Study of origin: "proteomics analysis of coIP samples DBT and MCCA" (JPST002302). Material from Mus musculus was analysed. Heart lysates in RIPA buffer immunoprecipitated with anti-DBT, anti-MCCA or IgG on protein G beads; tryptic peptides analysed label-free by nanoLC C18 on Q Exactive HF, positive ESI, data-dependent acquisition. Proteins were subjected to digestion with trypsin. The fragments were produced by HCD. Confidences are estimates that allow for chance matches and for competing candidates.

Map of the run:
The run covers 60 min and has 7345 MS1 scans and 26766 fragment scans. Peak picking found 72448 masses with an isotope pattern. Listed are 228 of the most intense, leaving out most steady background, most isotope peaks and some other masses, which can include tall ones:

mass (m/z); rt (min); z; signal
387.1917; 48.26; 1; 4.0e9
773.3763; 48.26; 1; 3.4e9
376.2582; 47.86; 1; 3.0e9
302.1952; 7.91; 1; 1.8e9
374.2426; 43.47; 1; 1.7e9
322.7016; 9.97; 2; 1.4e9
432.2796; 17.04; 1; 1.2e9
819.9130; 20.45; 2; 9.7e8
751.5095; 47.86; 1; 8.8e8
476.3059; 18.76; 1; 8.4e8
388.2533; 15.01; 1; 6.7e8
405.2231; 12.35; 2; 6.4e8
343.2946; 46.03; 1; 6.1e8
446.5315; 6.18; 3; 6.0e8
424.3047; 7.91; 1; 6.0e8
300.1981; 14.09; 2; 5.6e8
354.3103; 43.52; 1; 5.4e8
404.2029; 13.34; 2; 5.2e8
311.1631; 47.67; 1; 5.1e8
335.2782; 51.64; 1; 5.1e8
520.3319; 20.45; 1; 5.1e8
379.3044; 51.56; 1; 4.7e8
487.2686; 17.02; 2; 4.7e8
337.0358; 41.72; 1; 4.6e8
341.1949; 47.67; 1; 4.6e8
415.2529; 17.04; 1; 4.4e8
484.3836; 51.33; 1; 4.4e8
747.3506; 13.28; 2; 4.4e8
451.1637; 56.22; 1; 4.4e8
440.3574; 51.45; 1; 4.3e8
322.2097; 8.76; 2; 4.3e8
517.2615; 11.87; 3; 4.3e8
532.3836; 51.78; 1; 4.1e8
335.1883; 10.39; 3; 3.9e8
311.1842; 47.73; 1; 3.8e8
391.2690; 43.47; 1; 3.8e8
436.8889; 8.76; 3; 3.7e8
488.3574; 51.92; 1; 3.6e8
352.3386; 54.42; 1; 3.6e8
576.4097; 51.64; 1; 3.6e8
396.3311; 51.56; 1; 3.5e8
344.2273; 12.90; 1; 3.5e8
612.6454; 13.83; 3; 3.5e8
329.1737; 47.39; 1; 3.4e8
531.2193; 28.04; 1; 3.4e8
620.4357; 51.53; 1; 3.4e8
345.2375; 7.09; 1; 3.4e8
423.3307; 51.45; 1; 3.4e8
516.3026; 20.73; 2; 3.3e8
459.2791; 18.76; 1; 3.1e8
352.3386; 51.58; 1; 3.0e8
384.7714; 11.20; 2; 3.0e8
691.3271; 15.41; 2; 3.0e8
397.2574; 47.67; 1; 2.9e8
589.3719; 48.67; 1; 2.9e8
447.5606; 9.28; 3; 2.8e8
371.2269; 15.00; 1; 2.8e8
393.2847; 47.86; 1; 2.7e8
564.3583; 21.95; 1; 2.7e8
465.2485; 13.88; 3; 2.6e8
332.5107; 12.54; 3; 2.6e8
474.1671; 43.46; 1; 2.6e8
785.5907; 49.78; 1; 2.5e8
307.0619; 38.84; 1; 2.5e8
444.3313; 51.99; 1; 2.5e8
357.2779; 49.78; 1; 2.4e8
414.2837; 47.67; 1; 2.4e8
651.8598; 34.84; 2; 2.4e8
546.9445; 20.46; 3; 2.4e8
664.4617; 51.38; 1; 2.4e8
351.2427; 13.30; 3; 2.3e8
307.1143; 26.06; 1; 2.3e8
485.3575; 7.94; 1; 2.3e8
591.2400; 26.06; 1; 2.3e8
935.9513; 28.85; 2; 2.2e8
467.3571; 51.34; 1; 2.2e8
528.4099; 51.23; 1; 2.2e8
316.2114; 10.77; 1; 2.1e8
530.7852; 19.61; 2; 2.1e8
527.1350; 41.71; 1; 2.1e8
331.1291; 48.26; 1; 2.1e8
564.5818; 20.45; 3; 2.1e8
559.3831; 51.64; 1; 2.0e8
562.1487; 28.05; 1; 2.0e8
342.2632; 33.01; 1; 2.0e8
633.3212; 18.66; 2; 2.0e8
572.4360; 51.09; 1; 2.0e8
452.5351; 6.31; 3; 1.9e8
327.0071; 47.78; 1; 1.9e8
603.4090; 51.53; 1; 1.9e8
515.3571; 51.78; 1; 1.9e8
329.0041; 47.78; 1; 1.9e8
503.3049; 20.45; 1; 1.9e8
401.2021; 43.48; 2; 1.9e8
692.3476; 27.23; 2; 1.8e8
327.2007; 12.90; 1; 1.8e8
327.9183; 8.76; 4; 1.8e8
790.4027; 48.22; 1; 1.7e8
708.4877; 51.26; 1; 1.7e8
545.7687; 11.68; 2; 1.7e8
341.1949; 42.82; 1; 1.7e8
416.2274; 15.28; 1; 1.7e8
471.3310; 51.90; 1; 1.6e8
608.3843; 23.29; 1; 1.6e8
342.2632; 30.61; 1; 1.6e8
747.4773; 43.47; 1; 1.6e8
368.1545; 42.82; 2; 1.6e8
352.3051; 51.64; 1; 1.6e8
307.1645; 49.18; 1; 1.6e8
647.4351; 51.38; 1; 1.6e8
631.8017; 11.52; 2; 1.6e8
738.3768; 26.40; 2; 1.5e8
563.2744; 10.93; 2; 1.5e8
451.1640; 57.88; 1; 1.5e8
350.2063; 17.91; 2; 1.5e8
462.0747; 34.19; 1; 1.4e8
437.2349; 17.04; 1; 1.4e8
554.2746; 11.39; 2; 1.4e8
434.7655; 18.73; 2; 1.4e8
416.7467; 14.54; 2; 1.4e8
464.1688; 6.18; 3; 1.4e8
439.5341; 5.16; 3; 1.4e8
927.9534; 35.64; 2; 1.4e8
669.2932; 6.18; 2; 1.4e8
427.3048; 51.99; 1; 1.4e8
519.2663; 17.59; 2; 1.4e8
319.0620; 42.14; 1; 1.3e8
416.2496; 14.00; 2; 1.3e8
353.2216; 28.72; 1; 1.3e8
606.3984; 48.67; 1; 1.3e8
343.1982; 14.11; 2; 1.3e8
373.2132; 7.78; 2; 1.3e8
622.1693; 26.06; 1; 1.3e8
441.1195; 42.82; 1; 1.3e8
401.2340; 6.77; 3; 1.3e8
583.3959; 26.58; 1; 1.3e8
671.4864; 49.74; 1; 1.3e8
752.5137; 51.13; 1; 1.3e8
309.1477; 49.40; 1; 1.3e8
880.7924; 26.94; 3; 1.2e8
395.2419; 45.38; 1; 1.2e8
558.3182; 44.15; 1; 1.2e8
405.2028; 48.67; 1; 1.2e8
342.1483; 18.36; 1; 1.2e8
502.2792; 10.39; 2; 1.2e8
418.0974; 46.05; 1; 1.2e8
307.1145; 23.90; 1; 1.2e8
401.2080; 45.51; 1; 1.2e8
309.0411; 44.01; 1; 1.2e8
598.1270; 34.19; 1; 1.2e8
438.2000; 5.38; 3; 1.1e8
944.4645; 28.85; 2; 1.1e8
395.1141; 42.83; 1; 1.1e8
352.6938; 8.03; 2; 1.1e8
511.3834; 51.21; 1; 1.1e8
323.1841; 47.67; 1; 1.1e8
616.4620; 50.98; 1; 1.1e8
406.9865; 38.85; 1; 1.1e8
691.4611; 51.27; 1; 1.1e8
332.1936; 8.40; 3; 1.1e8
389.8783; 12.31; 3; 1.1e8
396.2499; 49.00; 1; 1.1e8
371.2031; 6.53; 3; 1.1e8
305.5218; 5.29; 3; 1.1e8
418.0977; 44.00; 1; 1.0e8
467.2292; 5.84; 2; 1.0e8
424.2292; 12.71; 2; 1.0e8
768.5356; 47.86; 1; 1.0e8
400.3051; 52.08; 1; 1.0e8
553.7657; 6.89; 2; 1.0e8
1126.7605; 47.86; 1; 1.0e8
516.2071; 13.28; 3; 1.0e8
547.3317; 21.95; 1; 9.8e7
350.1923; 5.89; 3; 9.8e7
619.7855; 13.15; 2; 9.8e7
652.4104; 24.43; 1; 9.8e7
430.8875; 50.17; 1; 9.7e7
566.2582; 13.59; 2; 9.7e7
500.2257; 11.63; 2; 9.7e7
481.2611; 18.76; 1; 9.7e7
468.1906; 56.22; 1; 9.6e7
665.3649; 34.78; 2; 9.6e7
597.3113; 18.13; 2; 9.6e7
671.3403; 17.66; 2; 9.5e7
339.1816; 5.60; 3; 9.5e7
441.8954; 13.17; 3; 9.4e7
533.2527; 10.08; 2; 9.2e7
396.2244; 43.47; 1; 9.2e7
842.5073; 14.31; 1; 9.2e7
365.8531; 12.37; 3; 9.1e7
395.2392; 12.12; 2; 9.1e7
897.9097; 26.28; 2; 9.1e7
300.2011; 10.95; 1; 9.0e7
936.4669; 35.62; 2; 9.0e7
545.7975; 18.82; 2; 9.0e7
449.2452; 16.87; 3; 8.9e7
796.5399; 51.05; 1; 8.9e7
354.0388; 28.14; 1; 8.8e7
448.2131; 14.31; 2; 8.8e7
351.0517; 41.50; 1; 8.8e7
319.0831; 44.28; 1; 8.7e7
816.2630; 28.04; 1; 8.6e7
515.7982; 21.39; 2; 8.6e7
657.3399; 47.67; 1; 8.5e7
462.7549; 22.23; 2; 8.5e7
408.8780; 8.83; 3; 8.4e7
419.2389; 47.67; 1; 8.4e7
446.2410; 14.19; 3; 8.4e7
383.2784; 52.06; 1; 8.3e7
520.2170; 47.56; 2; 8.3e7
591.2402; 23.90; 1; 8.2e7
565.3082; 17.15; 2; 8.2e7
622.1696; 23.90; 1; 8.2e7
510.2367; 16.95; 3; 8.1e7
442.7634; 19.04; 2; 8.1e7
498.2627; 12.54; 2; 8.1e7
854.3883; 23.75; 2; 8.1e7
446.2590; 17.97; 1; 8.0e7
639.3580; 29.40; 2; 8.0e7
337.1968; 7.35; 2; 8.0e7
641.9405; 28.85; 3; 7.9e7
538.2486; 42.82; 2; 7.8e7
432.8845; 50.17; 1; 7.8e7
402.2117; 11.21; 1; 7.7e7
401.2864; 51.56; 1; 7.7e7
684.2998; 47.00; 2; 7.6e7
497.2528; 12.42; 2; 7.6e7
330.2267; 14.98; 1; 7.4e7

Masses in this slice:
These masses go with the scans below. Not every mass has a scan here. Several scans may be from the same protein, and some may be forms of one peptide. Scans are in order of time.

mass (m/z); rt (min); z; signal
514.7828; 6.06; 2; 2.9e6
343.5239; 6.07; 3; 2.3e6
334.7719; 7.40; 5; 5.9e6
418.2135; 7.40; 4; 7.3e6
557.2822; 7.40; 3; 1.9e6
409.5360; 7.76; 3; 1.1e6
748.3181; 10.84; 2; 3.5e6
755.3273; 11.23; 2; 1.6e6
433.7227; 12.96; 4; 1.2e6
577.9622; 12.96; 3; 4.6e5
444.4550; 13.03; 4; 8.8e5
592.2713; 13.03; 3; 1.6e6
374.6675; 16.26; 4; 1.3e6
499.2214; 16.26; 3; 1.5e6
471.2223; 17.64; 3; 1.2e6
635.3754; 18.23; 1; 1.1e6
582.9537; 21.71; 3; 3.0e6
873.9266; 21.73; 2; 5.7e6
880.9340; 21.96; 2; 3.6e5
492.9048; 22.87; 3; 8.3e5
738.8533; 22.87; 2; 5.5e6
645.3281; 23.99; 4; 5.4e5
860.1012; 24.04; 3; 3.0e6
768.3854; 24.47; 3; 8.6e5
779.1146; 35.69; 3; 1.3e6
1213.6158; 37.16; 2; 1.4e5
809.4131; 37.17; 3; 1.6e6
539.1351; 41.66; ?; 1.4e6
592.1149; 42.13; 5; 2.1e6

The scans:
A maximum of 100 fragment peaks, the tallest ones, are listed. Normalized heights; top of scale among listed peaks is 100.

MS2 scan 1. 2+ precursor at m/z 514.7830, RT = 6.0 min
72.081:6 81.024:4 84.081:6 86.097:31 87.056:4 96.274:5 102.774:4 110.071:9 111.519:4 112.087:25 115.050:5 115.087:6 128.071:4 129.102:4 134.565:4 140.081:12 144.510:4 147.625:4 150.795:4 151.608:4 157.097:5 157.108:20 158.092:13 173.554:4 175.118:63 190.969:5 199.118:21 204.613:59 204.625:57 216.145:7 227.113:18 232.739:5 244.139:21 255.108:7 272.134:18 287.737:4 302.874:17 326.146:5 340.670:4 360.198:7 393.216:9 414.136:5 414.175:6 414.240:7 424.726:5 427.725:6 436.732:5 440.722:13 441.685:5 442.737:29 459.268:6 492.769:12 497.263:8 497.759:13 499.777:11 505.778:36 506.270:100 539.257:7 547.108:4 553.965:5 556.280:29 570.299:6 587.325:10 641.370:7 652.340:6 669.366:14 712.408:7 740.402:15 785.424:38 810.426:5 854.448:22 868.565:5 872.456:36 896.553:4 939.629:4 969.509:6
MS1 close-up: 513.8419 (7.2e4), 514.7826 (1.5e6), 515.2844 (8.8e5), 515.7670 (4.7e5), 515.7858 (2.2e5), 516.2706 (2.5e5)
Rank 1: RSPTNLANR
Confidence: 0.99
From: Basement membrane-specific heparan sulfate proteoglycan core protein (Hspg2, Q05793)
Peak identities:
  175.118 y1 +R
  360.198 y3 +AN
  587.325 y5 +NL
  785.424 y7 +PT
  393.216 y7^2+
  872.456 y8 +S
  436.732 y8^2+
  244.139 b2 +RS
  556.280 b5 +PTN
  669.366 b6 +L
  740.402 b7 +A
  854.448 b8 +N
  427.725 b8^2+
  157.108 y1-18
  158.092 y1-17
  272.134 y2-17
  570.299 y5-17
  227.113 b2-17
  539.257 b5-17
  652.340 b6-17
  216.145 a2
  641.370 a6
  712.408 a7
  505.778 prec-18^2+
  506.270 prec-17^2+
  86.097 imm. L/I
  87.056 imm. N
  112.087 imm. R-17

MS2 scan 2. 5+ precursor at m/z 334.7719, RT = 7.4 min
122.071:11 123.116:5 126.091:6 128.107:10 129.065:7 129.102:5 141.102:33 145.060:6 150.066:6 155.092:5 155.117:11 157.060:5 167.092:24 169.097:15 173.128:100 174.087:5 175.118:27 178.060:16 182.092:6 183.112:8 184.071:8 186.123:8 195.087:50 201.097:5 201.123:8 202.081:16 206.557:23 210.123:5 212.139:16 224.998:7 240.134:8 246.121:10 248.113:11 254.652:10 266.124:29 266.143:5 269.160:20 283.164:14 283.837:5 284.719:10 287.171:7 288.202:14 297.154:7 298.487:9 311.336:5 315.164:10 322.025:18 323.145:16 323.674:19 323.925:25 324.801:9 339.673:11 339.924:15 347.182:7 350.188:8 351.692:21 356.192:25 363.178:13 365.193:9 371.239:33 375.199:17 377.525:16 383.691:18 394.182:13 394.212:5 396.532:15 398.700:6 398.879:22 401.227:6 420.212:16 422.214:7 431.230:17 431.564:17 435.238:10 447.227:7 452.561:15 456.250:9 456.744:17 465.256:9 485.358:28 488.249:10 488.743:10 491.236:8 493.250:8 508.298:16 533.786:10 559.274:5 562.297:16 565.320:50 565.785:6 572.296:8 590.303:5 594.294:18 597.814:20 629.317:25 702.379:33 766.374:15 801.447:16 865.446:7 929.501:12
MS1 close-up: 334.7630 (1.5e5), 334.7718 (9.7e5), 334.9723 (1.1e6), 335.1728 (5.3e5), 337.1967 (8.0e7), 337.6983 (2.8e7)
Rank 1: GGSLPAGHQVHGHM[Oxidation]LR
Confidence: 0.99
From: Basement membrane-specific heparan sulfate proteoglycan core protein (Hspg2, Q05793)
Peak identities:
  175.118 y1 +R
  288.202 y2 +L
  435.238 y3 +M[Oxidation]
  572.296 y4 +H
  629.317 y5 +G
  766.374 y6 +H
  383.691 y6^2+
  865.446 y7 +V
  565.785 y9^2+ +HQ
  377.525 y9^3+
  594.294 y10^2+ +G
  396.532 y10^3+
  420.212 y11^3+ +A
  452.561 y12^3+ +P
  202.081 b3 +GGS
  315.164 b4 +L
  371.239 y3-64
  508.298 y4-64
  565.320 y5-64
  702.379 y6-64
  351.692 y6-64^2+
  801.447 y7-64
  929.501 y8-64
  488.743 y8-17^2+
  533.786 y9-64^2+
  562.297 y10-64^2+
  184.071 b3-18
  297.154 b4-18
  174.087 a3
  287.171 a4

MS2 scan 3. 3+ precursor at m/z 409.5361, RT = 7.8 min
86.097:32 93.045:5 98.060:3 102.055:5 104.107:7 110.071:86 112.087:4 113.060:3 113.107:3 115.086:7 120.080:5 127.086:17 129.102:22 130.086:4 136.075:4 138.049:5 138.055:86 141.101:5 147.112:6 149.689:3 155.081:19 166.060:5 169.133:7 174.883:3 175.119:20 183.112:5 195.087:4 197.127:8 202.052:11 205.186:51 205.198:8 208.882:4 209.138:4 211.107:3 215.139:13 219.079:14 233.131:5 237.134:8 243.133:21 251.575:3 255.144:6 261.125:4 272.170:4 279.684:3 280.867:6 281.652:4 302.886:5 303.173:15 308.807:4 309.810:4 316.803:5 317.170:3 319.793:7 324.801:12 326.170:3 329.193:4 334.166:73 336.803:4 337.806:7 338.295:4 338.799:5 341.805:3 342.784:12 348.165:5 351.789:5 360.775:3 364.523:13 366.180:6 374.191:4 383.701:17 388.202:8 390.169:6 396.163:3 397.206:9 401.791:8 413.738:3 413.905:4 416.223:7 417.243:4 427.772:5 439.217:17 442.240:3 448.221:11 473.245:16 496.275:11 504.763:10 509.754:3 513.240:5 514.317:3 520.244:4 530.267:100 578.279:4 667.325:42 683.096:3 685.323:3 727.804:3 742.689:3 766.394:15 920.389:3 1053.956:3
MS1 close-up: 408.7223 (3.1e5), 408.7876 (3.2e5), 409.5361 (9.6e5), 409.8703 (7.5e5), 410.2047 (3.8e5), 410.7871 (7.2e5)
Rank 1: AM[Oxidation]LQ[Deamidated]VHGGSGPR
Confidence: 0.99
From: Basement membrane-specific heparan sulfate proteoglycan core protein (Hspg2, Q05793)
Peak identities:
  175.119 y1 +R
  272.170 y2 +P
  329.193 y3 +G
  416.223 y4 +S
  473.245 y5 +G
  530.267 y6 +G
  667.325 y7 +H
  334.166 y7^2+
  766.394 y8 +V
  383.701 y8^2+
  448.221 y9^2+ +Q[Deamidated]
  504.763 y10^2+ +L
  578.279 y11^2+ +M[Oxidation]
  219.079 b2 +AM[Oxidation]
  255.144 y2-17
  513.240 y6-17
  439.217 y9-18^2+
  155.081 b2-64
  397.206 b4-64
  496.275 b5-64
  388.202 prec-64^3+
  195.087 int. HG
  209.138 int. VH-28
  215.139 int. LQ[Deamidated]-28
  233.131 int. M[Oxidation]L-28
  237.134 int. VH
  243.133 int. LQ[Deamidated]
  261.125 int. M[Oxidation]L
  390.169 int. M[Oxidation]LQ[Deamidated]
  86.097 imm. L/I
  110.071 imm. H
  112.087 imm. R-17

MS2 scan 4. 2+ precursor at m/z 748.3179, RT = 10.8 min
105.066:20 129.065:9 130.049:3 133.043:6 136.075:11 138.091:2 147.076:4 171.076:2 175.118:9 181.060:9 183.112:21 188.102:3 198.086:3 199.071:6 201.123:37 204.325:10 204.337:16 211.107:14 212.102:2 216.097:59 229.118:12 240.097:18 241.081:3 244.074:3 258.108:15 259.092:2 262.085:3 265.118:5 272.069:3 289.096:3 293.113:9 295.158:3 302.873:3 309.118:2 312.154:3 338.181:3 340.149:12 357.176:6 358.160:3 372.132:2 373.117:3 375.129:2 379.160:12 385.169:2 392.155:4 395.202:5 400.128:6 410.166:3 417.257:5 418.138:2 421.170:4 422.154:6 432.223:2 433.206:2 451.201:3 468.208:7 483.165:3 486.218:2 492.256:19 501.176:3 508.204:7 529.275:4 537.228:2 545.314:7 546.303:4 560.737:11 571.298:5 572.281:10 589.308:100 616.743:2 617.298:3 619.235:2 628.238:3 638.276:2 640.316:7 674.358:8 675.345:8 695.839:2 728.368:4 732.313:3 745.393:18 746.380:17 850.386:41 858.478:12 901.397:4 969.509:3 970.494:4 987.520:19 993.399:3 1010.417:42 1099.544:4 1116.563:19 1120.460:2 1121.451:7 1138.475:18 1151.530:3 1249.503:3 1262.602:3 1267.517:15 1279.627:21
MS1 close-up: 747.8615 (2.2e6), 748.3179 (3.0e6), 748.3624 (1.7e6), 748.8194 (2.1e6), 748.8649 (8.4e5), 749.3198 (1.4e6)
Rank 1: EVEQC[Carbamidomethyl]TC[Carbamidomethyl]PPGYR
Confidence: 0.99
From: Basement membrane-specific heparan sulfate proteoglycan core protein (Hspg2, Q05793)
Peak identities:
  175.118 y1 +R
  338.181 y2 +Y
  395.202 y3 +G
  492.256 y4 +P
  589.308 y5 +P
  850.386 y7 +TC[Carbamidomethyl]
  1010.417 y8 +C[Carbamidomethyl]
  1138.475 y9 +Q
  1267.517 y10 +E
  229.118 b2 +EV
  358.160 b3 +E
  486.218 b4 +Q
  572.281 y5-17
  732.313 y6-17
  993.399 y8-17
  1120.460 y9-18
  1121.451 y9-17
  560.737 y9-18^2+
  1249.503 y10-18
  211.107 b2-18
  340.149 b3-18
  468.208 b4-18
  628.238 b5-18
  201.123 a2
  240.097 int. EQ-18
  244.074 int. C[Carbamidomethyl]T-18
  258.108 int. EQ
  262.085 int. C[Carbamidomethyl]T
  289.096 int. QC[Carbamidomethyl]
  357.176 int. VEQ
  400.128 int. EQC[Carbamidomethyl]-18
  418.138 int. EQC[Carbamidomethyl]
  133.043 imm. C(cam)
  136.075 imm. Y
Likely also present: SQYEQLAEQNRK [z=2] - b2 216.097, b3 379.160, y3 417.257, b4 508.204, y4 545.314, y5 674.358, y6 745.393, y7 858.478

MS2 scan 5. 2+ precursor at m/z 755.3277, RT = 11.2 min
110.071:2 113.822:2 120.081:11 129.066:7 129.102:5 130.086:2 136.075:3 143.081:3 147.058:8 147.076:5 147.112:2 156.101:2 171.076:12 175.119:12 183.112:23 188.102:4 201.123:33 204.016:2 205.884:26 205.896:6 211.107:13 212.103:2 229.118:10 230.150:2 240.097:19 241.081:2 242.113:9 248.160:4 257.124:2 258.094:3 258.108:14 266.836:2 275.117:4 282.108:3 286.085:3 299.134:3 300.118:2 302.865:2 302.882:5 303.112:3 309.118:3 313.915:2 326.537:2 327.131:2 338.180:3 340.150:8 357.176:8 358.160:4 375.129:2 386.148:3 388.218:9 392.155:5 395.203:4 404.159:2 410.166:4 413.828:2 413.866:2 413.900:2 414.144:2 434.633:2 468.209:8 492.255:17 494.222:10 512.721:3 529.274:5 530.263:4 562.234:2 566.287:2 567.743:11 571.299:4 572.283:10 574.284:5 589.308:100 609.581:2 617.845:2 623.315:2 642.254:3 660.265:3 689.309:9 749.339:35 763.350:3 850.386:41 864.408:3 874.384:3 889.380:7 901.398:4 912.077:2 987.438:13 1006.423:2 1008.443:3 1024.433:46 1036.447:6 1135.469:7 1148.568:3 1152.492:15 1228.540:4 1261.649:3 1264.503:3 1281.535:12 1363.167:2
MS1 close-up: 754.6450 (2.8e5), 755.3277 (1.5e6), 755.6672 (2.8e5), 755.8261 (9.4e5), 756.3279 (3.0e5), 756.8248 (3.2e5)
Against scan 4, this peptide measures about 14.02 Da heavier. Shared peaks include that scan's b2, b3, y1, y2, y3, y4, y5 and y7. Moved by the same mass: that scan's y8 to 1024.433, y9 to 1152.492, y10 to 1281.535.
Rank 1: EVEQC[Propionamide]TC[Carbamidomethyl]PPGYR
Confidence: 0.90
From: Basement membrane-specific heparan sulfate proteoglycan core protein (Hspg2, Q05793)
Peak identities:
  175.119 y1 +R
  338.180 y2 +Y
  395.203 y3 +G
  492.255 y4 +P
  589.308 y5 +P
  749.339 y6 +C[Carbamidomethyl]
  850.386 y7 +T
  1024.433 y8 +C[Propionamide]
  512.721 y8^2+
  1152.492 y9 +Q
  1281.535 y10 +E
  229.118 b2 +EV
  358.160 b3 +E
  660.265 b5 +QC[Propionamide]
  572.283 y5-17
  1006.423 y8-18
  1135.469 y9-17
  567.743 y9-18^2+
  1264.503 y10-17
  211.107 b2-18
  340.150 b3-18
  468.209 b4-18
  642.254 b5-18
  201.123 a2
  240.097 int. EQ-18
  258.108 int. EQ
  275.117 int. QC[Propionamide]-28
  303.112 int. QC[Propionamide]
  357.176 int. VEQ
  386.148 int. QC[Propionamide]T-18
  404.159 int. QC[Propionamide]T
  136.075 imm. Y

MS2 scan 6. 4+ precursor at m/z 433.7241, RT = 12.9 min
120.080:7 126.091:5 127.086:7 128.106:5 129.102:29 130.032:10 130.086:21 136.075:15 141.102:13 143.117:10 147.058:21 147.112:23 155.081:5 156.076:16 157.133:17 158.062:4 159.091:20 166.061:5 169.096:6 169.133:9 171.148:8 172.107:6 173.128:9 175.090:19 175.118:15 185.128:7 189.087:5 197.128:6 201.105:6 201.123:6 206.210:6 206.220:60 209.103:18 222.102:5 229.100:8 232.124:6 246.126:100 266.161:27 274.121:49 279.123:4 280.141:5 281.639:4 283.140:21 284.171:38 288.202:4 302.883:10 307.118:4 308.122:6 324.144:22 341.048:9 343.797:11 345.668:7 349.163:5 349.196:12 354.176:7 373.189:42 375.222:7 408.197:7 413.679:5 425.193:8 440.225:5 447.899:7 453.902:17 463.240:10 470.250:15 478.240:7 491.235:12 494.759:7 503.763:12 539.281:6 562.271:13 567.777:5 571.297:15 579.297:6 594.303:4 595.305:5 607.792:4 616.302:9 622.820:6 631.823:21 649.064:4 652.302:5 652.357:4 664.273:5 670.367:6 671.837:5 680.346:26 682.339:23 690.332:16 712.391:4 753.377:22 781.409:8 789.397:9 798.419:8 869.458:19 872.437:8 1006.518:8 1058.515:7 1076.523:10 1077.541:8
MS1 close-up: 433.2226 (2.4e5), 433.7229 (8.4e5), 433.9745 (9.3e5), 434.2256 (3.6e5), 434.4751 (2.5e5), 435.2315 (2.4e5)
Rank 1: C[Propionamide]VVPGQAHAQVTWHK
Confidence: 0.75
From: Basement membrane-specific heparan sulfate proteoglycan core protein (Hspg2, Q05793), if the peptide is right
Peak identities:
  147.112 y1 +K
  284.171 y2 +H
  571.297 y4 +TW
  670.367 y5 +V
  798.419 y6 +Q
  869.458 y7 +A
  1006.518 y8 +H
  503.763 y8^2+
  539.281 y9^2+ +A
  680.346 y12^2+ +PGQ
  453.902 y12^3+
  274.121 b2 +C[Propionamide]V
  373.189 b3 +V
  631.823 b12^2+
  129.102 y1-18
  130.086 y1-17
  266.161 y2-18
  652.357 y5-18
  494.759 y8-18^2+
  594.303 y10-18^2+
  671.837 y12-17^2+
  147.058 a1
  246.126 a2
  127.086 int. PG-28
  155.081 int. PG
  169.133 int. VP-28
  173.128 int. VT-28
  197.128 int. VP
  201.123 int. VT
  209.103 int. AH
  280.141 int. AHA
  283.140 int. PGQ
  324.144 int. WH
  354.176 int. PGQA
  408.197 int. QAHA
  425.193 int. TWH
  491.235 int. PGQAH
  562.271 int. PGQAHA
  159.091 imm. W

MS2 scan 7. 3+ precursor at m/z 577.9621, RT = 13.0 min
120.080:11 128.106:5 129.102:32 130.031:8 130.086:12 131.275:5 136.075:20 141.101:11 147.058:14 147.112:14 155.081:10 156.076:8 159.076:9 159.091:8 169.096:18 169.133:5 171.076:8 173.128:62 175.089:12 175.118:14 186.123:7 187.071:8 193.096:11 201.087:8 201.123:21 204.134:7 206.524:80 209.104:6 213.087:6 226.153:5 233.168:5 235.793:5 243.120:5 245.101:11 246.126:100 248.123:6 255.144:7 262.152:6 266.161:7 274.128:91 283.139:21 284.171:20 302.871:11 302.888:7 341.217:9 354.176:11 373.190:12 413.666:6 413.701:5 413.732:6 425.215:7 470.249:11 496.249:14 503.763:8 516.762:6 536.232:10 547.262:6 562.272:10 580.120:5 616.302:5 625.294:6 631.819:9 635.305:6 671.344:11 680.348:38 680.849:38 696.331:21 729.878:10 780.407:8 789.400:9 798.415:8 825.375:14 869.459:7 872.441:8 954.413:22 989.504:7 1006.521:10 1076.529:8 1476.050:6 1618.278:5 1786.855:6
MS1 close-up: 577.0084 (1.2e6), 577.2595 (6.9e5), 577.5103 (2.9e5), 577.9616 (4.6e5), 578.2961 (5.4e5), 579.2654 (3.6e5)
Rank 1: C[Propionamide]VVPGQAHAQVTWHK
Confidence: 0.70
From: Basement membrane-specific heparan sulfate proteoglycan core protein (Hspg2, Q05793), if the peptide is right
Peak identities:
  147.112 y1 +K
  284.171 y2 +H
  798.415 y6
  869.459 y7 +A
  1006.521 y8 +H
  503.763 y8^2+
  680.348 y12^2+
  729.878 y13^2+ +V
  373.190 b3 +C[Propionamide]VV
  470.249 b4 +P
  631.819 b12^2+
  129.102 y1-18
  130.086 y1-17
  266.161 y2-18
  780.407 y6-18
  989.504 y8-17
  671.344 y12-18^2+
  147.058 a1
  246.126 a2
  283.139 int. PGQ
  354.176 int. PGQA
  562.272 int. PGQAHA
  159.091 imm. W
  680.849 y12^2+ isotope

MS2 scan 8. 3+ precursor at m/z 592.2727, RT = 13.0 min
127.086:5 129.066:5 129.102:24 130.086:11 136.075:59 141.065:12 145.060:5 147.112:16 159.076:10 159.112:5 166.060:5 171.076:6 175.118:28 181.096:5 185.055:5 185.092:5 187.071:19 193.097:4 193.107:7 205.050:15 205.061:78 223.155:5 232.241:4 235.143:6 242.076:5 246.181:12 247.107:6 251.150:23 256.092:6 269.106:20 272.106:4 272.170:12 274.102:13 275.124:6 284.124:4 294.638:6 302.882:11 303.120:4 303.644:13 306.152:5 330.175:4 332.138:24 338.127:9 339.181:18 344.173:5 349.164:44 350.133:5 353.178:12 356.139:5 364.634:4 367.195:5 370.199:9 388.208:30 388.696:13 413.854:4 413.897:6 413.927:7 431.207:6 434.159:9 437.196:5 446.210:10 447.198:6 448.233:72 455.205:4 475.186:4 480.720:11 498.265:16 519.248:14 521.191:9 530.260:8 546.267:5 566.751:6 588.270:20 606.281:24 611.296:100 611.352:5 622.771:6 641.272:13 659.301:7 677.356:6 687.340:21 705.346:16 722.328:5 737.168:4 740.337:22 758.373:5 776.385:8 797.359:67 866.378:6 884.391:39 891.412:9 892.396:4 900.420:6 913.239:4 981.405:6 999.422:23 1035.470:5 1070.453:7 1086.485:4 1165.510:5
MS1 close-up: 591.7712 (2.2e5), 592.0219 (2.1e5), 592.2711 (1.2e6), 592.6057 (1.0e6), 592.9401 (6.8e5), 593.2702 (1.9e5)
Rank 1: LHHMSVADSGEYVC[Propionamide]R
Confidence: 0.90
From: Basement membrane-specific heparan sulfate proteoglycan core protein (Hspg2, Q05793)
Peak identities:
  175.118 y1 +R
  349.164 y2 +C[Propionamide]
  448.233 y3 +V
  611.296 y4 +Y
  306.152 y4^2+
  740.337 y5 +E
  797.359 y6 +G
  884.391 y7 +S
  999.422 y8 +D
  1070.453 y9 +A
  251.150 b2 +LH
  388.208 b3 +H
  519.248 b4 +M
  606.281 b5 +S
  303.644 b5^2+
  705.346 b6 +V
  353.178 b6^2+
  776.385 b7 +A
  388.696 b7^2+
  891.412 b8 +D
  446.210 b8^2+
  1035.470 b10 +SG
  332.138 y2-17
  431.207 y3-17
  722.328 y5-18
  866.378 y7-18
  981.405 y8-18
  370.199 b3-18
  588.270 b5-18
  294.638 b5-18^2+
  687.340 b6-18
  344.173 b6-18^2+
  758.373 b7-18
  480.720 b9-18^2+
  223.155 a2
  677.356 a6
  145.060 int. SG
  159.076 int. AD-28
  187.071 int. AD
  256.092 int. ADS-18
  269.106 int. HM
  274.102 int. ADS
  275.124 int. HH
  338.127 int. HMS-18
  350.133 int. GEY
  356.139 int. HMS
  455.205 int. HMSV
  136.075 imm. Y

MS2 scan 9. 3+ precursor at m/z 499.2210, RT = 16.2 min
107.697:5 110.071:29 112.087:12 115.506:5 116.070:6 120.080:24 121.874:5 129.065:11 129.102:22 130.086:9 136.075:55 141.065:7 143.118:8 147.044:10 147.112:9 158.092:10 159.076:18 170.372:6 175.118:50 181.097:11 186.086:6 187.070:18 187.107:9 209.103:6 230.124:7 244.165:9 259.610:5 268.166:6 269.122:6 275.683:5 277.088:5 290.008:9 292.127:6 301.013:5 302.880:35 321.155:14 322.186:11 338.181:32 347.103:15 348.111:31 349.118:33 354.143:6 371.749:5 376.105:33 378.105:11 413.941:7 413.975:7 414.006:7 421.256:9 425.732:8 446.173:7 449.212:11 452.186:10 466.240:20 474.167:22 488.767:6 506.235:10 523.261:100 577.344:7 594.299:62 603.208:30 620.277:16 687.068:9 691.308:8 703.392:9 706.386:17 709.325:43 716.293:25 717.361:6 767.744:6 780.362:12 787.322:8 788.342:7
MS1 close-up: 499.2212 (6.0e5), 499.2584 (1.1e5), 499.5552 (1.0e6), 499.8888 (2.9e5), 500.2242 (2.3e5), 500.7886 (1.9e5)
Rank 1: IAHVELADAGQYR with an iron(III) ion in place of three protons (+52.911 Da); the site is not settled
Confidence: 0.90
From: Basement membrane-specific heparan sulfate proteoglycan core protein (Hspg2, Q05793)
Peak identities:
  175.118 y1 +R
  338.181 y2 +Y
  466.240 y3 +Q
  523.261 y4 +G
  594.299 y5 +A
  709.325 y6 +D
  780.362 y7 +A
  322.186 b3 +IAH
  421.256 b4 +V
  603.208 b5 +E[Cation:Fe]
  716.293 b6 +L
  787.322 b7 +A
  158.092 y1-17
  321.155 y2-17
  449.212 y3-17
  506.235 y4-17
  691.308 y6-18
  129.065 int. AG
  159.076 int. AD-28
  186.086 int. GQ
  187.070 int. AD
  209.103 int. AH
  292.127 int. QY
  110.071 imm. H
  112.087 imm. R-17
  136.075 imm. Y

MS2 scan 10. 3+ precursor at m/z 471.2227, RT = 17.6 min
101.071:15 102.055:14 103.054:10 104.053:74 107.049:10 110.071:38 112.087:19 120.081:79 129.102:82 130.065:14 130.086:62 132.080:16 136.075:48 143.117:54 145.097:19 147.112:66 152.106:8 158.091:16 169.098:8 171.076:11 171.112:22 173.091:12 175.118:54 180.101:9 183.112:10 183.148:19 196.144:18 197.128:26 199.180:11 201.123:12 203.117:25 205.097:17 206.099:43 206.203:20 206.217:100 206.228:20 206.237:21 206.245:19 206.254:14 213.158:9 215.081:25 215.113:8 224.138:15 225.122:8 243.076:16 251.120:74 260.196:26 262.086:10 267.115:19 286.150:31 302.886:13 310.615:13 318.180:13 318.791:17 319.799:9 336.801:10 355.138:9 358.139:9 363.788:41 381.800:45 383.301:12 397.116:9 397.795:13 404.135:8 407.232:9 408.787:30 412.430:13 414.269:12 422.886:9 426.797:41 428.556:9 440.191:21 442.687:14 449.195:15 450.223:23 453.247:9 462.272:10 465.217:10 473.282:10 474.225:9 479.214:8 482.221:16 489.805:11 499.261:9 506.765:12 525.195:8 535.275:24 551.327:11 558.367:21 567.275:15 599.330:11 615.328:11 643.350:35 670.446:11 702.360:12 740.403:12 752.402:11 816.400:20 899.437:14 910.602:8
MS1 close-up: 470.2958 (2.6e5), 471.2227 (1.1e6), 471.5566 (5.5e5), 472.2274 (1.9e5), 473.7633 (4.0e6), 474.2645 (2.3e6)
Rank 1: MFGLM[Oxidation]NSHAM[Oxidation]LK
Confidence: 0.95
From: Basement membrane-specific heparan sulfate proteoglycan core protein (Hspg2, Q05793)
Peak identities:
  147.112 y1 +K
  260.196 y2 +L
  407.232 y3 +M[Oxidation]
  615.328 y5 +HA
  702.360 y6 +S
  816.400 y7 +N
  482.221 y8^2+ +M[Oxidation]
  567.275 y10^2+ +GL
  129.102 y1-18
  130.086 y1-17
  414.269 y4-64
  551.327 y5-64
  752.402 y7-64
  899.437 y8-64
  450.223 y8-64^2+
  535.275 y10-64^2+
  251.120 a2
  465.217 prec-18^3+
  318.180 int. FGL
  104.053 imm. M
  110.071 imm. H
  120.081 imm. F

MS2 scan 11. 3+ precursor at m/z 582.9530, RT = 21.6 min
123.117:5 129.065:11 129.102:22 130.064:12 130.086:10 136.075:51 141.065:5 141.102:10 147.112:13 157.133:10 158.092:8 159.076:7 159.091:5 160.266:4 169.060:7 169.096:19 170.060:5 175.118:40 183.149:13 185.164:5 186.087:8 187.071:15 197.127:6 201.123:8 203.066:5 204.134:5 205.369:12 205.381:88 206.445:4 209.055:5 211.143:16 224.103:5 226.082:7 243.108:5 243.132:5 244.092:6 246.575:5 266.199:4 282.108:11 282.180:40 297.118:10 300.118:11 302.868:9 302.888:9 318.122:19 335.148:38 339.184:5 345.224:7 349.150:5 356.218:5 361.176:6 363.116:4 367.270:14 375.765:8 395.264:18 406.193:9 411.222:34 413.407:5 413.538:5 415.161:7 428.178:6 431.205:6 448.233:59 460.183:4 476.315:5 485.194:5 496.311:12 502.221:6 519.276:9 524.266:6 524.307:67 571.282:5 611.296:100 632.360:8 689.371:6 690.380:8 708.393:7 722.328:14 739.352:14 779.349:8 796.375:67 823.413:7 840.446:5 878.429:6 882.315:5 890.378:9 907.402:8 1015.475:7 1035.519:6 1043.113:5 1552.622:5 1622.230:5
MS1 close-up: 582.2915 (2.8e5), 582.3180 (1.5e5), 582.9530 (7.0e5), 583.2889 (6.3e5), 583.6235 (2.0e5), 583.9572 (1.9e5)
Rank 1: LPAIEPSDQGQYLC[Carbamidomethyl]R
Confidence: 0.99
From: Basement membrane-specific heparan sulfate proteoglycan core protein (Hspg2, Q05793)
Peak identities:
  175.118 y1 +R
  335.148 y2 +C[Carbamidomethyl]
  448.233 y3 +L
  611.296 y4 +Y
  739.352 y5 +Q
  796.375 y6 +G
  211.143 b2 +LP
  282.180 b3 +A
  395.264 b4 +I
  524.307 b5 +E
  708.393 b7 +PS
  823.413 b8 +D
  158.092 y1-17
  318.122 y2-17
  431.205 y3-17
  722.328 y5-17
  779.349 y6-17
  907.402 y7-17
  690.380 b7-18
  183.149 a2
  367.270 a4
  496.311 a5
  141.102 int. PA-28
  169.096 int. PA
  186.087 int. QG
  203.066 int. SD
  243.132 int. IE
  244.092 int. DQ
  282.108 int. PSD-18
  300.118 int. PSD
  349.150 int. GQY
  411.222 int. PAIE
  428.178 int. PSDQ
  485.194 int. PSDQG
  136.075 imm. Y

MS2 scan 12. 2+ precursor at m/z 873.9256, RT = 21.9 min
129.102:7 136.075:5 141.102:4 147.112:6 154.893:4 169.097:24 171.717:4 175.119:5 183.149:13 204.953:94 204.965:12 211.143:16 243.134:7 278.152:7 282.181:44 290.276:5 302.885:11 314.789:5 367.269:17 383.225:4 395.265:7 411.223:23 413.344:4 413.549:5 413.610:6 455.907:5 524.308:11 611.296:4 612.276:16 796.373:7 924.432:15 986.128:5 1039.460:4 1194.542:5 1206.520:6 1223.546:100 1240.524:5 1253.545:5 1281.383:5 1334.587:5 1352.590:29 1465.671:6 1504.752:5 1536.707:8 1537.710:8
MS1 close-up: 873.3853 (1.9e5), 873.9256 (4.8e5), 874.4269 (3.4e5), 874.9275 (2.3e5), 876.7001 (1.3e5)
Same neutral mass as scan 11, in a different charge state and at about the same time. Recurring here: that scan's b2, b3, b4, b5, y1, y4 and y6.
Rank 1: LPAIEPSDQGQYLC[Carbamidomethyl]R
Confidence: 0.99
From: Basement membrane-specific heparan sulfate proteoglycan core protein (Hspg2, Q05793)
Peak identities:
  175.119 y1 +R
  611.296 y4 +YLC[Carbamidomethyl]
  796.373 y6 +GQ
  924.432 y7 +Q
  1039.460 y8 +D
  1223.546 y10 +PS
  612.276 y10^2+
  1352.590 y11 +E
  1465.671 y12 +I
  1536.707 y13 +A
  211.143 b2 +LP
  282.181 b3 +A
  395.265 b4 +I
  524.308 b5 +E
  1206.520 y10-17
  1334.587 y11-18
  183.149 a2
  367.269 a4
  141.102 int. PA-28
  169.097 int. PA
  243.134 int. IE
  411.223 int. PAIE
  136.075 imm. Y
  1537.710 y13 isotope

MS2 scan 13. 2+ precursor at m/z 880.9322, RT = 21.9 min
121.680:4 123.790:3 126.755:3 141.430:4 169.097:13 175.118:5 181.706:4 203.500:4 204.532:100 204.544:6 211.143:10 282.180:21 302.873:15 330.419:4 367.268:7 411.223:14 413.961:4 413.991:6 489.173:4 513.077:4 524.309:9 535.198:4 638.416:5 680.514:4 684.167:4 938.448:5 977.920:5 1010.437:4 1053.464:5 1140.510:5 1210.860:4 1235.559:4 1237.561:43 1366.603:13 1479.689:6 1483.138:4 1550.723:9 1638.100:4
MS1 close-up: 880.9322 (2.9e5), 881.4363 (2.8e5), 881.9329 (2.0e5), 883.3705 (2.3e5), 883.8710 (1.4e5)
Against scan 11, this peptide measures about 14.01 Da heavier. Shared peaks include scan 11's b2, b3, b5 and y1.
Rank 1: LPAIEPSDQGQYLC[Propionamide]R
Confidence: 0.70
From: Basement membrane-specific heparan sulfate proteoglycan core protein (Hspg2, Q05793), if the peptide is right
Peak identities:
  175.118 y1 +R
  938.448 y7
  1053.464 y8 +D
  1140.510 y9 +S
  1237.561 y10 +P
  1366.603 y11 +E
  1479.689 y12 +I
  1550.723 y13 +A
  211.143 b2 +LP
  282.180 b3 +A
  524.309 b5 +IE
  411.223 int. PAIE

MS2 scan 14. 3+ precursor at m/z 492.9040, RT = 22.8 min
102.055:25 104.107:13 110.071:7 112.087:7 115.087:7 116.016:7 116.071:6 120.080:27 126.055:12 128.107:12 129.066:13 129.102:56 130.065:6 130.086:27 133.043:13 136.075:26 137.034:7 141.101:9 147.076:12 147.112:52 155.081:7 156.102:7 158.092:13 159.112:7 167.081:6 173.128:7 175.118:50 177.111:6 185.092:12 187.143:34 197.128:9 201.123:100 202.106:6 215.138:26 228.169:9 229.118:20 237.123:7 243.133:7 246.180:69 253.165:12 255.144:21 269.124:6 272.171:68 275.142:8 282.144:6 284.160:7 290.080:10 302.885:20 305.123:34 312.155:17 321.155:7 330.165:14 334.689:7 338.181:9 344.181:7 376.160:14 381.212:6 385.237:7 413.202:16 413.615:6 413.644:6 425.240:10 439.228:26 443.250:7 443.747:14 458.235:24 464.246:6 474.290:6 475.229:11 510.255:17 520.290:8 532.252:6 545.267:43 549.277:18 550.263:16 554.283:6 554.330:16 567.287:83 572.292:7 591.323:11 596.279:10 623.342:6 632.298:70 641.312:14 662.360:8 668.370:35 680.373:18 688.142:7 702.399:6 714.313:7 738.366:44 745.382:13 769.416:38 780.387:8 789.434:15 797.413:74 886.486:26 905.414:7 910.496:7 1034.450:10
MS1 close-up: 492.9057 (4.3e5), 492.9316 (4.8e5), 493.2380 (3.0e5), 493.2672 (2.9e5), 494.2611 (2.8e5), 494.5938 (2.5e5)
Rank 1: DITLEC[Carbamidomethyl]ISSGEPR
Confidence: 0.99
From: Basement membrane-specific heparan sulfate proteoglycan core protein (Hspg2, Q05793)
Peak identities:
  175.118 y1 +R
  272.171 y2 +P
  458.235 y4 +GE
  545.267 y5 +S
  632.298 y6 +S
  745.382 y7 +I
  905.414 y8 +C[Carbamidomethyl]
  1034.450 y9 +E
  229.118 b2 +DI
  330.165 b3 +T
  443.250 b4 +L
  572.292 b5 +E
  158.092 y1-17
  255.144 y2-17
  312.155 b3-18
  425.240 b4-18
  554.283 b5-18
  714.313 b6-18
  201.123 a2
  344.181 int. TLE
  102.055 imm. E
  112.087 imm. R-17
  133.043 imm. C(cam)

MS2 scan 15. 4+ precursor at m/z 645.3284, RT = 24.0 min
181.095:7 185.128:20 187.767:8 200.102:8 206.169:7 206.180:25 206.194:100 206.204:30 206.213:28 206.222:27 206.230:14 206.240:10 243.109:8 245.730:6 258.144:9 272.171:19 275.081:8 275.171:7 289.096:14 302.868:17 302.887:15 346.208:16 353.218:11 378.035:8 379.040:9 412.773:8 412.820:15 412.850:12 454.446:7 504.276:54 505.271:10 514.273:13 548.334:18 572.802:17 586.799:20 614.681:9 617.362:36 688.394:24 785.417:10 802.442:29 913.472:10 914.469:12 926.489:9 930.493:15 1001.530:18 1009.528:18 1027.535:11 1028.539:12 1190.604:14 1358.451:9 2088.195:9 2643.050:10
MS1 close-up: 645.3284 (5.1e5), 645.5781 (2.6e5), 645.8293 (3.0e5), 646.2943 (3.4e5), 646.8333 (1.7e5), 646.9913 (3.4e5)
Rank 1: IASVKPSDAGTYVC[Carbamidomethyl]QAQNALGTAQK
Confidence: 0.99
From: Basement membrane-specific heparan sulfate proteoglycan core protein (Hspg2, Q05793)
Peak identities:
  275.171 y2 +QK
  346.208 y3 +A
  504.276 y5 +GT
  617.362 y6 +L
  688.394 y7 +A
  802.442 y8 +N
  930.493 y9 +Q
  1001.530 y10 +A
  185.128 b2 +IA
  926.489 b10
  1027.535 b11 +T
  514.273 b11^2+
  1190.604 b12 +Y
  258.144 y2-17
  785.417 y8-17
  913.472 y9-17
  353.218 b4-18
  1009.528 b11-18
  505.271 b11-18^2+
  586.799 b12-18^2+
  200.102 int. QA
  243.109 int. QN
  289.096 int. C[Carbamidomethyl]Q
  914.469 y9-17 isotope
  1028.539 b11 isotope

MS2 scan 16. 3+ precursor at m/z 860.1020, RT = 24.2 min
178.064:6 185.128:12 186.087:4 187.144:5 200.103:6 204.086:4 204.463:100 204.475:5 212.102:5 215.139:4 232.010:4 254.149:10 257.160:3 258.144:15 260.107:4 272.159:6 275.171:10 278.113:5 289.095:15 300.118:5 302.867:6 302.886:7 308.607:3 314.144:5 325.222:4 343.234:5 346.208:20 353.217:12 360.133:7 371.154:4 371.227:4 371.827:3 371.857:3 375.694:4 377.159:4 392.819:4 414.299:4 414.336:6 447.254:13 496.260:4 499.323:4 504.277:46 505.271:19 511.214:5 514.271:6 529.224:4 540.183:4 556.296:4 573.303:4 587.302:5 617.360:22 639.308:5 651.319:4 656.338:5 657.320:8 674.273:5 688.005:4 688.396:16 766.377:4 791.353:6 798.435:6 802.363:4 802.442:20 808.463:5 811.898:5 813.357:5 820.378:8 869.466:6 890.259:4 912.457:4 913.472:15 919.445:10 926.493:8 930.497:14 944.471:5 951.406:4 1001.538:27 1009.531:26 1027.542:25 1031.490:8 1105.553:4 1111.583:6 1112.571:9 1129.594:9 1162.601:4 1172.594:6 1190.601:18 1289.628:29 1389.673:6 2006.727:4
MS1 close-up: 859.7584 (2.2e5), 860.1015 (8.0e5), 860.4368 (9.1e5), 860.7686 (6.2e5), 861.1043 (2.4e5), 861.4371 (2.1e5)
Same neutral mass as scan 15, at another charge and at about the same time. Shared peaks include that scan's y2, y3, y5, y6, y7, y8, y9 and y10.
Rank 1: IASVKPSDAGTYVC[Carbamidomethyl]QAQNALGTAQK
Confidence: 0.99
From: Basement membrane-specific heparan sulfate proteoglycan core protein (Hspg2, Q05793)
Peak identities:
  275.171 y2 +QK
  346.208 y3 +A
  447.254 y4 +T
  504.277 y5 +G
  617.360 y6 +L
  688.396 y7 +A
  802.442 y8 +N
  930.497 y9 +Q
  1001.538 y10 +A
  1129.594 y11 +Q
  1289.628 y12 +C[Carbamidomethyl]
  185.128 b2 +IA
  272.159 b3 +S
  371.227 b4 +V
  499.323 b5 +K
  798.435 b8 +PSD
  869.466 b9 +A
  926.493 b10 +G
  1027.542 b11 +T
  514.271 b11^2+
  1190.601 b12 +Y
  257.160 y2-18
  258.144 y2-17
  913.472 y9-17
  1111.583 y11-18
  1112.571 y11-17
  556.296 y11-18^2+
  1031.490 y20-18^2+
  254.149 b3-18
  353.217 b4-18
  1009.531 b11-18
  505.271 b11-18^2+
  1172.594 b12-18
  343.234 a4
  1162.601 a12
  186.087 int. NA
  200.103 int. QA
  260.107 int. VC[Carbamidomethyl]
  289.095 int. C[Carbamidomethyl]Q
  300.118 int. PSD
  314.144 int. AQN
  325.222 int. VKP
  360.133 int. C[Carbamidomethyl]QA
  371.154 int. PSDA
  529.224 int. PSDAGT

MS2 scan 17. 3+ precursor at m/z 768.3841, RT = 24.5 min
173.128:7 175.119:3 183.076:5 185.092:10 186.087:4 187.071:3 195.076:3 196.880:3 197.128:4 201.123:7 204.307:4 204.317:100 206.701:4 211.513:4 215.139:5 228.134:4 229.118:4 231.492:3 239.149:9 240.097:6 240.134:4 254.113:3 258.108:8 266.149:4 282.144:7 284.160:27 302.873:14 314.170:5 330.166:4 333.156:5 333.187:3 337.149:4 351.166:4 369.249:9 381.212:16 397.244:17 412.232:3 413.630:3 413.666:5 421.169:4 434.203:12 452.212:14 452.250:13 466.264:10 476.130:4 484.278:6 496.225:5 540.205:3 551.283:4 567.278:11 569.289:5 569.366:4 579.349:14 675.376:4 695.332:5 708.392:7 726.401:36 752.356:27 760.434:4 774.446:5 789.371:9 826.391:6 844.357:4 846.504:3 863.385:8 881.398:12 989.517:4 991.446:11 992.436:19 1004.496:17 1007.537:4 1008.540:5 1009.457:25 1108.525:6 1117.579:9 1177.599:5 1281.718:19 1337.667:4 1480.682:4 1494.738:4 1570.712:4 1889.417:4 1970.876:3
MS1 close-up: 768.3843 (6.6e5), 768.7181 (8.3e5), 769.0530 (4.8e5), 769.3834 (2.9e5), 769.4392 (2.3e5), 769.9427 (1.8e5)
Rank 1: SPVISIEPPSSTVQQ[Deamidated]GQDASFK
Confidence: 0.98
From: Basement membrane-specific heparan sulfate proteoglycan core protein (Hspg2, Q05793)
Peak identities:
  381.212 y3 +SFK
  452.250 y4 +A
  567.278 y5 +D
  695.332 y6 +Q
  752.356 y7 +G
  881.398 y8 +Q[Deamidated]
  1009.457 y9 +Q
  1108.525 y10 +V
  1480.682 y14
  789.371 y15^2+ +P
  185.092 b2 +SP
  284.160 b3 +V
  397.244 b4 +I
  484.278 b5 +S
  726.401 b7 +IE
  1007.537 b10 +PPS
  863.385 y8-18
  991.446 y9-18
  992.436 y9-17
  496.225 y9-18^2+
  266.149 b3-18
  466.264 b5-18
  579.349 b6-18
  708.392 b7-18
  1177.599 b12-18
  369.249 a4
  173.128 int. IS-28
  186.087 int. GQ
  187.071 int. Q[Deamidated]G
  197.128 int. PV
  201.123 int. IS
  228.134 int. VQ
  258.108 int. QQ[Deamidated]
  282.144 int. PPS
  330.166 int. SIE
  421.169 int. DASF
  569.289 int. PPSSTV
  1008.540 b10 isotope

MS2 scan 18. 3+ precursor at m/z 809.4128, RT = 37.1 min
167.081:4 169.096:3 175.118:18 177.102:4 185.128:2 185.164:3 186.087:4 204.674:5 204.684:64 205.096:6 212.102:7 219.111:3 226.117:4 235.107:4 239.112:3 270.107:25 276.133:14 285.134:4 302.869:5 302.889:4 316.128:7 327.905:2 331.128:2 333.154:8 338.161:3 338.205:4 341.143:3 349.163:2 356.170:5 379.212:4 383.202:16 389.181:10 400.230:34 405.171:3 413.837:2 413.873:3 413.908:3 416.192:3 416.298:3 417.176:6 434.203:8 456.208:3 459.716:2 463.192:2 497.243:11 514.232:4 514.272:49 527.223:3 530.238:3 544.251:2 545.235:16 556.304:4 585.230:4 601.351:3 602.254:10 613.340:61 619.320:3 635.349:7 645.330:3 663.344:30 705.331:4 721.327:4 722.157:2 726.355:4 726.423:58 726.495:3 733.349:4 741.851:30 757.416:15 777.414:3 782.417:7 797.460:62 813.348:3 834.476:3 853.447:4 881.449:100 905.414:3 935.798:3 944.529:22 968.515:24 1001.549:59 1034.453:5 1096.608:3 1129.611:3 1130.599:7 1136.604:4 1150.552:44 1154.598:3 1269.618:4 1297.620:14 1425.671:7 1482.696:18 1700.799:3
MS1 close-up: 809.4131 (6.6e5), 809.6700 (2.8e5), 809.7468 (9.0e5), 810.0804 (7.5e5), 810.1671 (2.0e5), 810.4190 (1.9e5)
Rank 1: [Gln->pyro-Glu]-QLISTHFAPGDFQGFALVNPQR
Confidence: 0.99
From: Basement membrane-specific heparan sulfate proteoglycan core protein (Hspg2, Q05793)
Peak identities:
  175.118 y1 +R
  400.230 y3 +PQ
  514.272 y4 +N
  613.340 y5 +V
  726.423 y6 +L
  797.460 y7 +A
  944.529 y8 +F
  1001.549 y9 +G
  1129.611 y10 +Q
  338.205 b3 +[Gln->pyro-Glu]-QLI
  663.344 b6 +STH
  881.449 b8 +FA
  1150.552 b11 +PGD
  1297.620 b12 +F
  1425.671 b13 +Q
  1482.696 b14 +G
  741.851 b14^2+
  1700.799 b16 +FA
  383.202 y3-17
  497.243 y4-17
  645.330 b6-18
  635.349 a6
  1269.618 a12
  169.096 int. AP
  177.102 int. GF-28
  185.128 int. AL
  186.087 int. QG
  205.096 int. GF
  212.102 int. NP
  219.111 int. FA
  226.117 int. PQ
  239.112 int. TH
  270.107 int. PGD
  276.133 int. FQ
  285.134 int. HF
  333.154 int. FQG
  341.143 int. APGD
  356.170 int. HFA
  417.176 int. PGDF
  545.235 int. PGDFQ
  602.254 int. PGDFQG

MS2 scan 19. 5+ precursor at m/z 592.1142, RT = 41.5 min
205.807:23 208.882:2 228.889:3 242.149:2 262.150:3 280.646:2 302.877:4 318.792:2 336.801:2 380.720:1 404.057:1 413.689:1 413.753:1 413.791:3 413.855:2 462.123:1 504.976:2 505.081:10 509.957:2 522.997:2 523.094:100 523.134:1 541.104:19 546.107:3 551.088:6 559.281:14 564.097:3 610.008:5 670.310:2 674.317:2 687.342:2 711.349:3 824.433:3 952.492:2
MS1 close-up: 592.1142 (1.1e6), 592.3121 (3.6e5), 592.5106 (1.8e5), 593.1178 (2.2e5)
Rank 1: EHLLM[Oxidation]ALAGIDALLIQASYTQQPAESR as its M+1 isotope
Confidence: 0.60
From: Basement membrane-specific heparan sulfate proteoglycan core protein (Hspg2, Q05793), if the peptide is right
Peak identities:
  262.150 y2 +SR
  559.281 y5 +PAE
  687.342 y6 +Q
  711.349 b6
  824.433 b7 +L
  952.492 b9 +AG
  670.310 y6-17
  674.317 y12-18^2+

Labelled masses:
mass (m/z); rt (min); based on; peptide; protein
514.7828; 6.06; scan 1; RSPTNLANR; Hspg2
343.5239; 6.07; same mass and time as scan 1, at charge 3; RSPTNLANR; Hspg2
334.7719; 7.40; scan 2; GGSLPAGHQVHGHM[Oxidation]LR; Hspg2
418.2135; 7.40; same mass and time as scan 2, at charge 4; GGSLPAGHQVHGHM[Oxidation]LR; Hspg2
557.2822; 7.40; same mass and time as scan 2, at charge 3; GGSLPAGHQVHGHM[Oxidation]LR; Hspg2
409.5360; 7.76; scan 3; AM[Oxidation]LQ[Deamidated]VHGGSGPR; Hspg2
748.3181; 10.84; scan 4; EVEQC[Carbamidomethyl]TC[Carbamidomethyl]PPGYR; Hspg2
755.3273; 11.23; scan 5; EVEQC[Propionamide]TC[Carbamidomethyl]PPGYR; Hspg2
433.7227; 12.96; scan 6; C[Propionamide]VVPGQAHAQVTWHK (uncertain); Hspg2, if the peptide is right
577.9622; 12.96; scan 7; C[Propionamide]VVPGQAHAQVTWHK (uncertain); Hspg2, if the peptide is right
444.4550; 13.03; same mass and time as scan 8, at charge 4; LHHMSVADSGEYVC[Propionamide]R; Hspg2
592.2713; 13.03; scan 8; LHHMSVADSGEYVC[Propionamide]R; Hspg2
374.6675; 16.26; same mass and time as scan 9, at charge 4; IAHVELADAGQYR and an iron(III) ion in place of three protons (+52.911 Da), position not fixed by the fragments; Hspg2
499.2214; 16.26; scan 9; IAHVELADAGQYR, carrying an iron(III) ion in place of three protons (+52.911 Da) at an undetermined site; Hspg2
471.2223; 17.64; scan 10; MFGLM[Oxidation]NSHAM[Oxidation]LK; Hspg2
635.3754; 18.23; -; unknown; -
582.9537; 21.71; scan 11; LPAIEPSDQGQYLC[Carbamidomethyl]R; Hspg2
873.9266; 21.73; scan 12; LPAIEPSDQGQYLC[Carbamidomethyl]R; Hspg2
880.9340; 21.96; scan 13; LPAIEPSDQGQYLC[Propionamide]R (uncertain); Hspg2, if the peptide is right
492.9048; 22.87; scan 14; DITLEC[Carbamidomethyl]ISSGEPR; Hspg2
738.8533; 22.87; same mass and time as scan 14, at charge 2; DITLEC[Carbamidomethyl]ISSGEPR; Hspg2
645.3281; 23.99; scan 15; IASVKPSDAGTYVC[Carbamidomethyl]QAQNALGTAQK; Hspg2
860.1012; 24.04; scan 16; IASVKPSDAGTYVC[Carbamidomethyl]QAQNALGTAQK; Hspg2
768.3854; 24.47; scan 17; SPVISIEPPSSTVQQ[Deamidated]GQDASFK; Hspg2
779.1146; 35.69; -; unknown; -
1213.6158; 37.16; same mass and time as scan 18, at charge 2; [Gln->pyro-Glu]-QLISTHFAPGDFQGFALVNPQR; Hspg2
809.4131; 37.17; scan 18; [Gln->pyro-Glu]-QLISTHFAPGDFQGFALVNPQR; Hspg2
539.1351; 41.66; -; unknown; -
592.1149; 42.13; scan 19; EHLLM[Oxidation]ALAGIDALLIQASYTQQPAESR as its M+1 isotope (uncertain); Hspg2, if the peptide is right

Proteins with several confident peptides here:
- Scans 1, 2, 3, 4, 5, 8, 9, 10, 11, 12, 14, 15, 16, 17 and 18: 12 peptides of Basement membrane-specific heparan sulfate proteoglycan core protein (Hspg2, Q05793). These scans cover residues 1122-1133, 1342-1363, 1919-1933, 1945-1956, 2008-2022, 2186-2201, 2343-2364, 2451-2463, 2481-2517, 2863-2875 and 3029-3037 of its 3707 residues. Scans 6, 7, 13 and 19 may belong here too.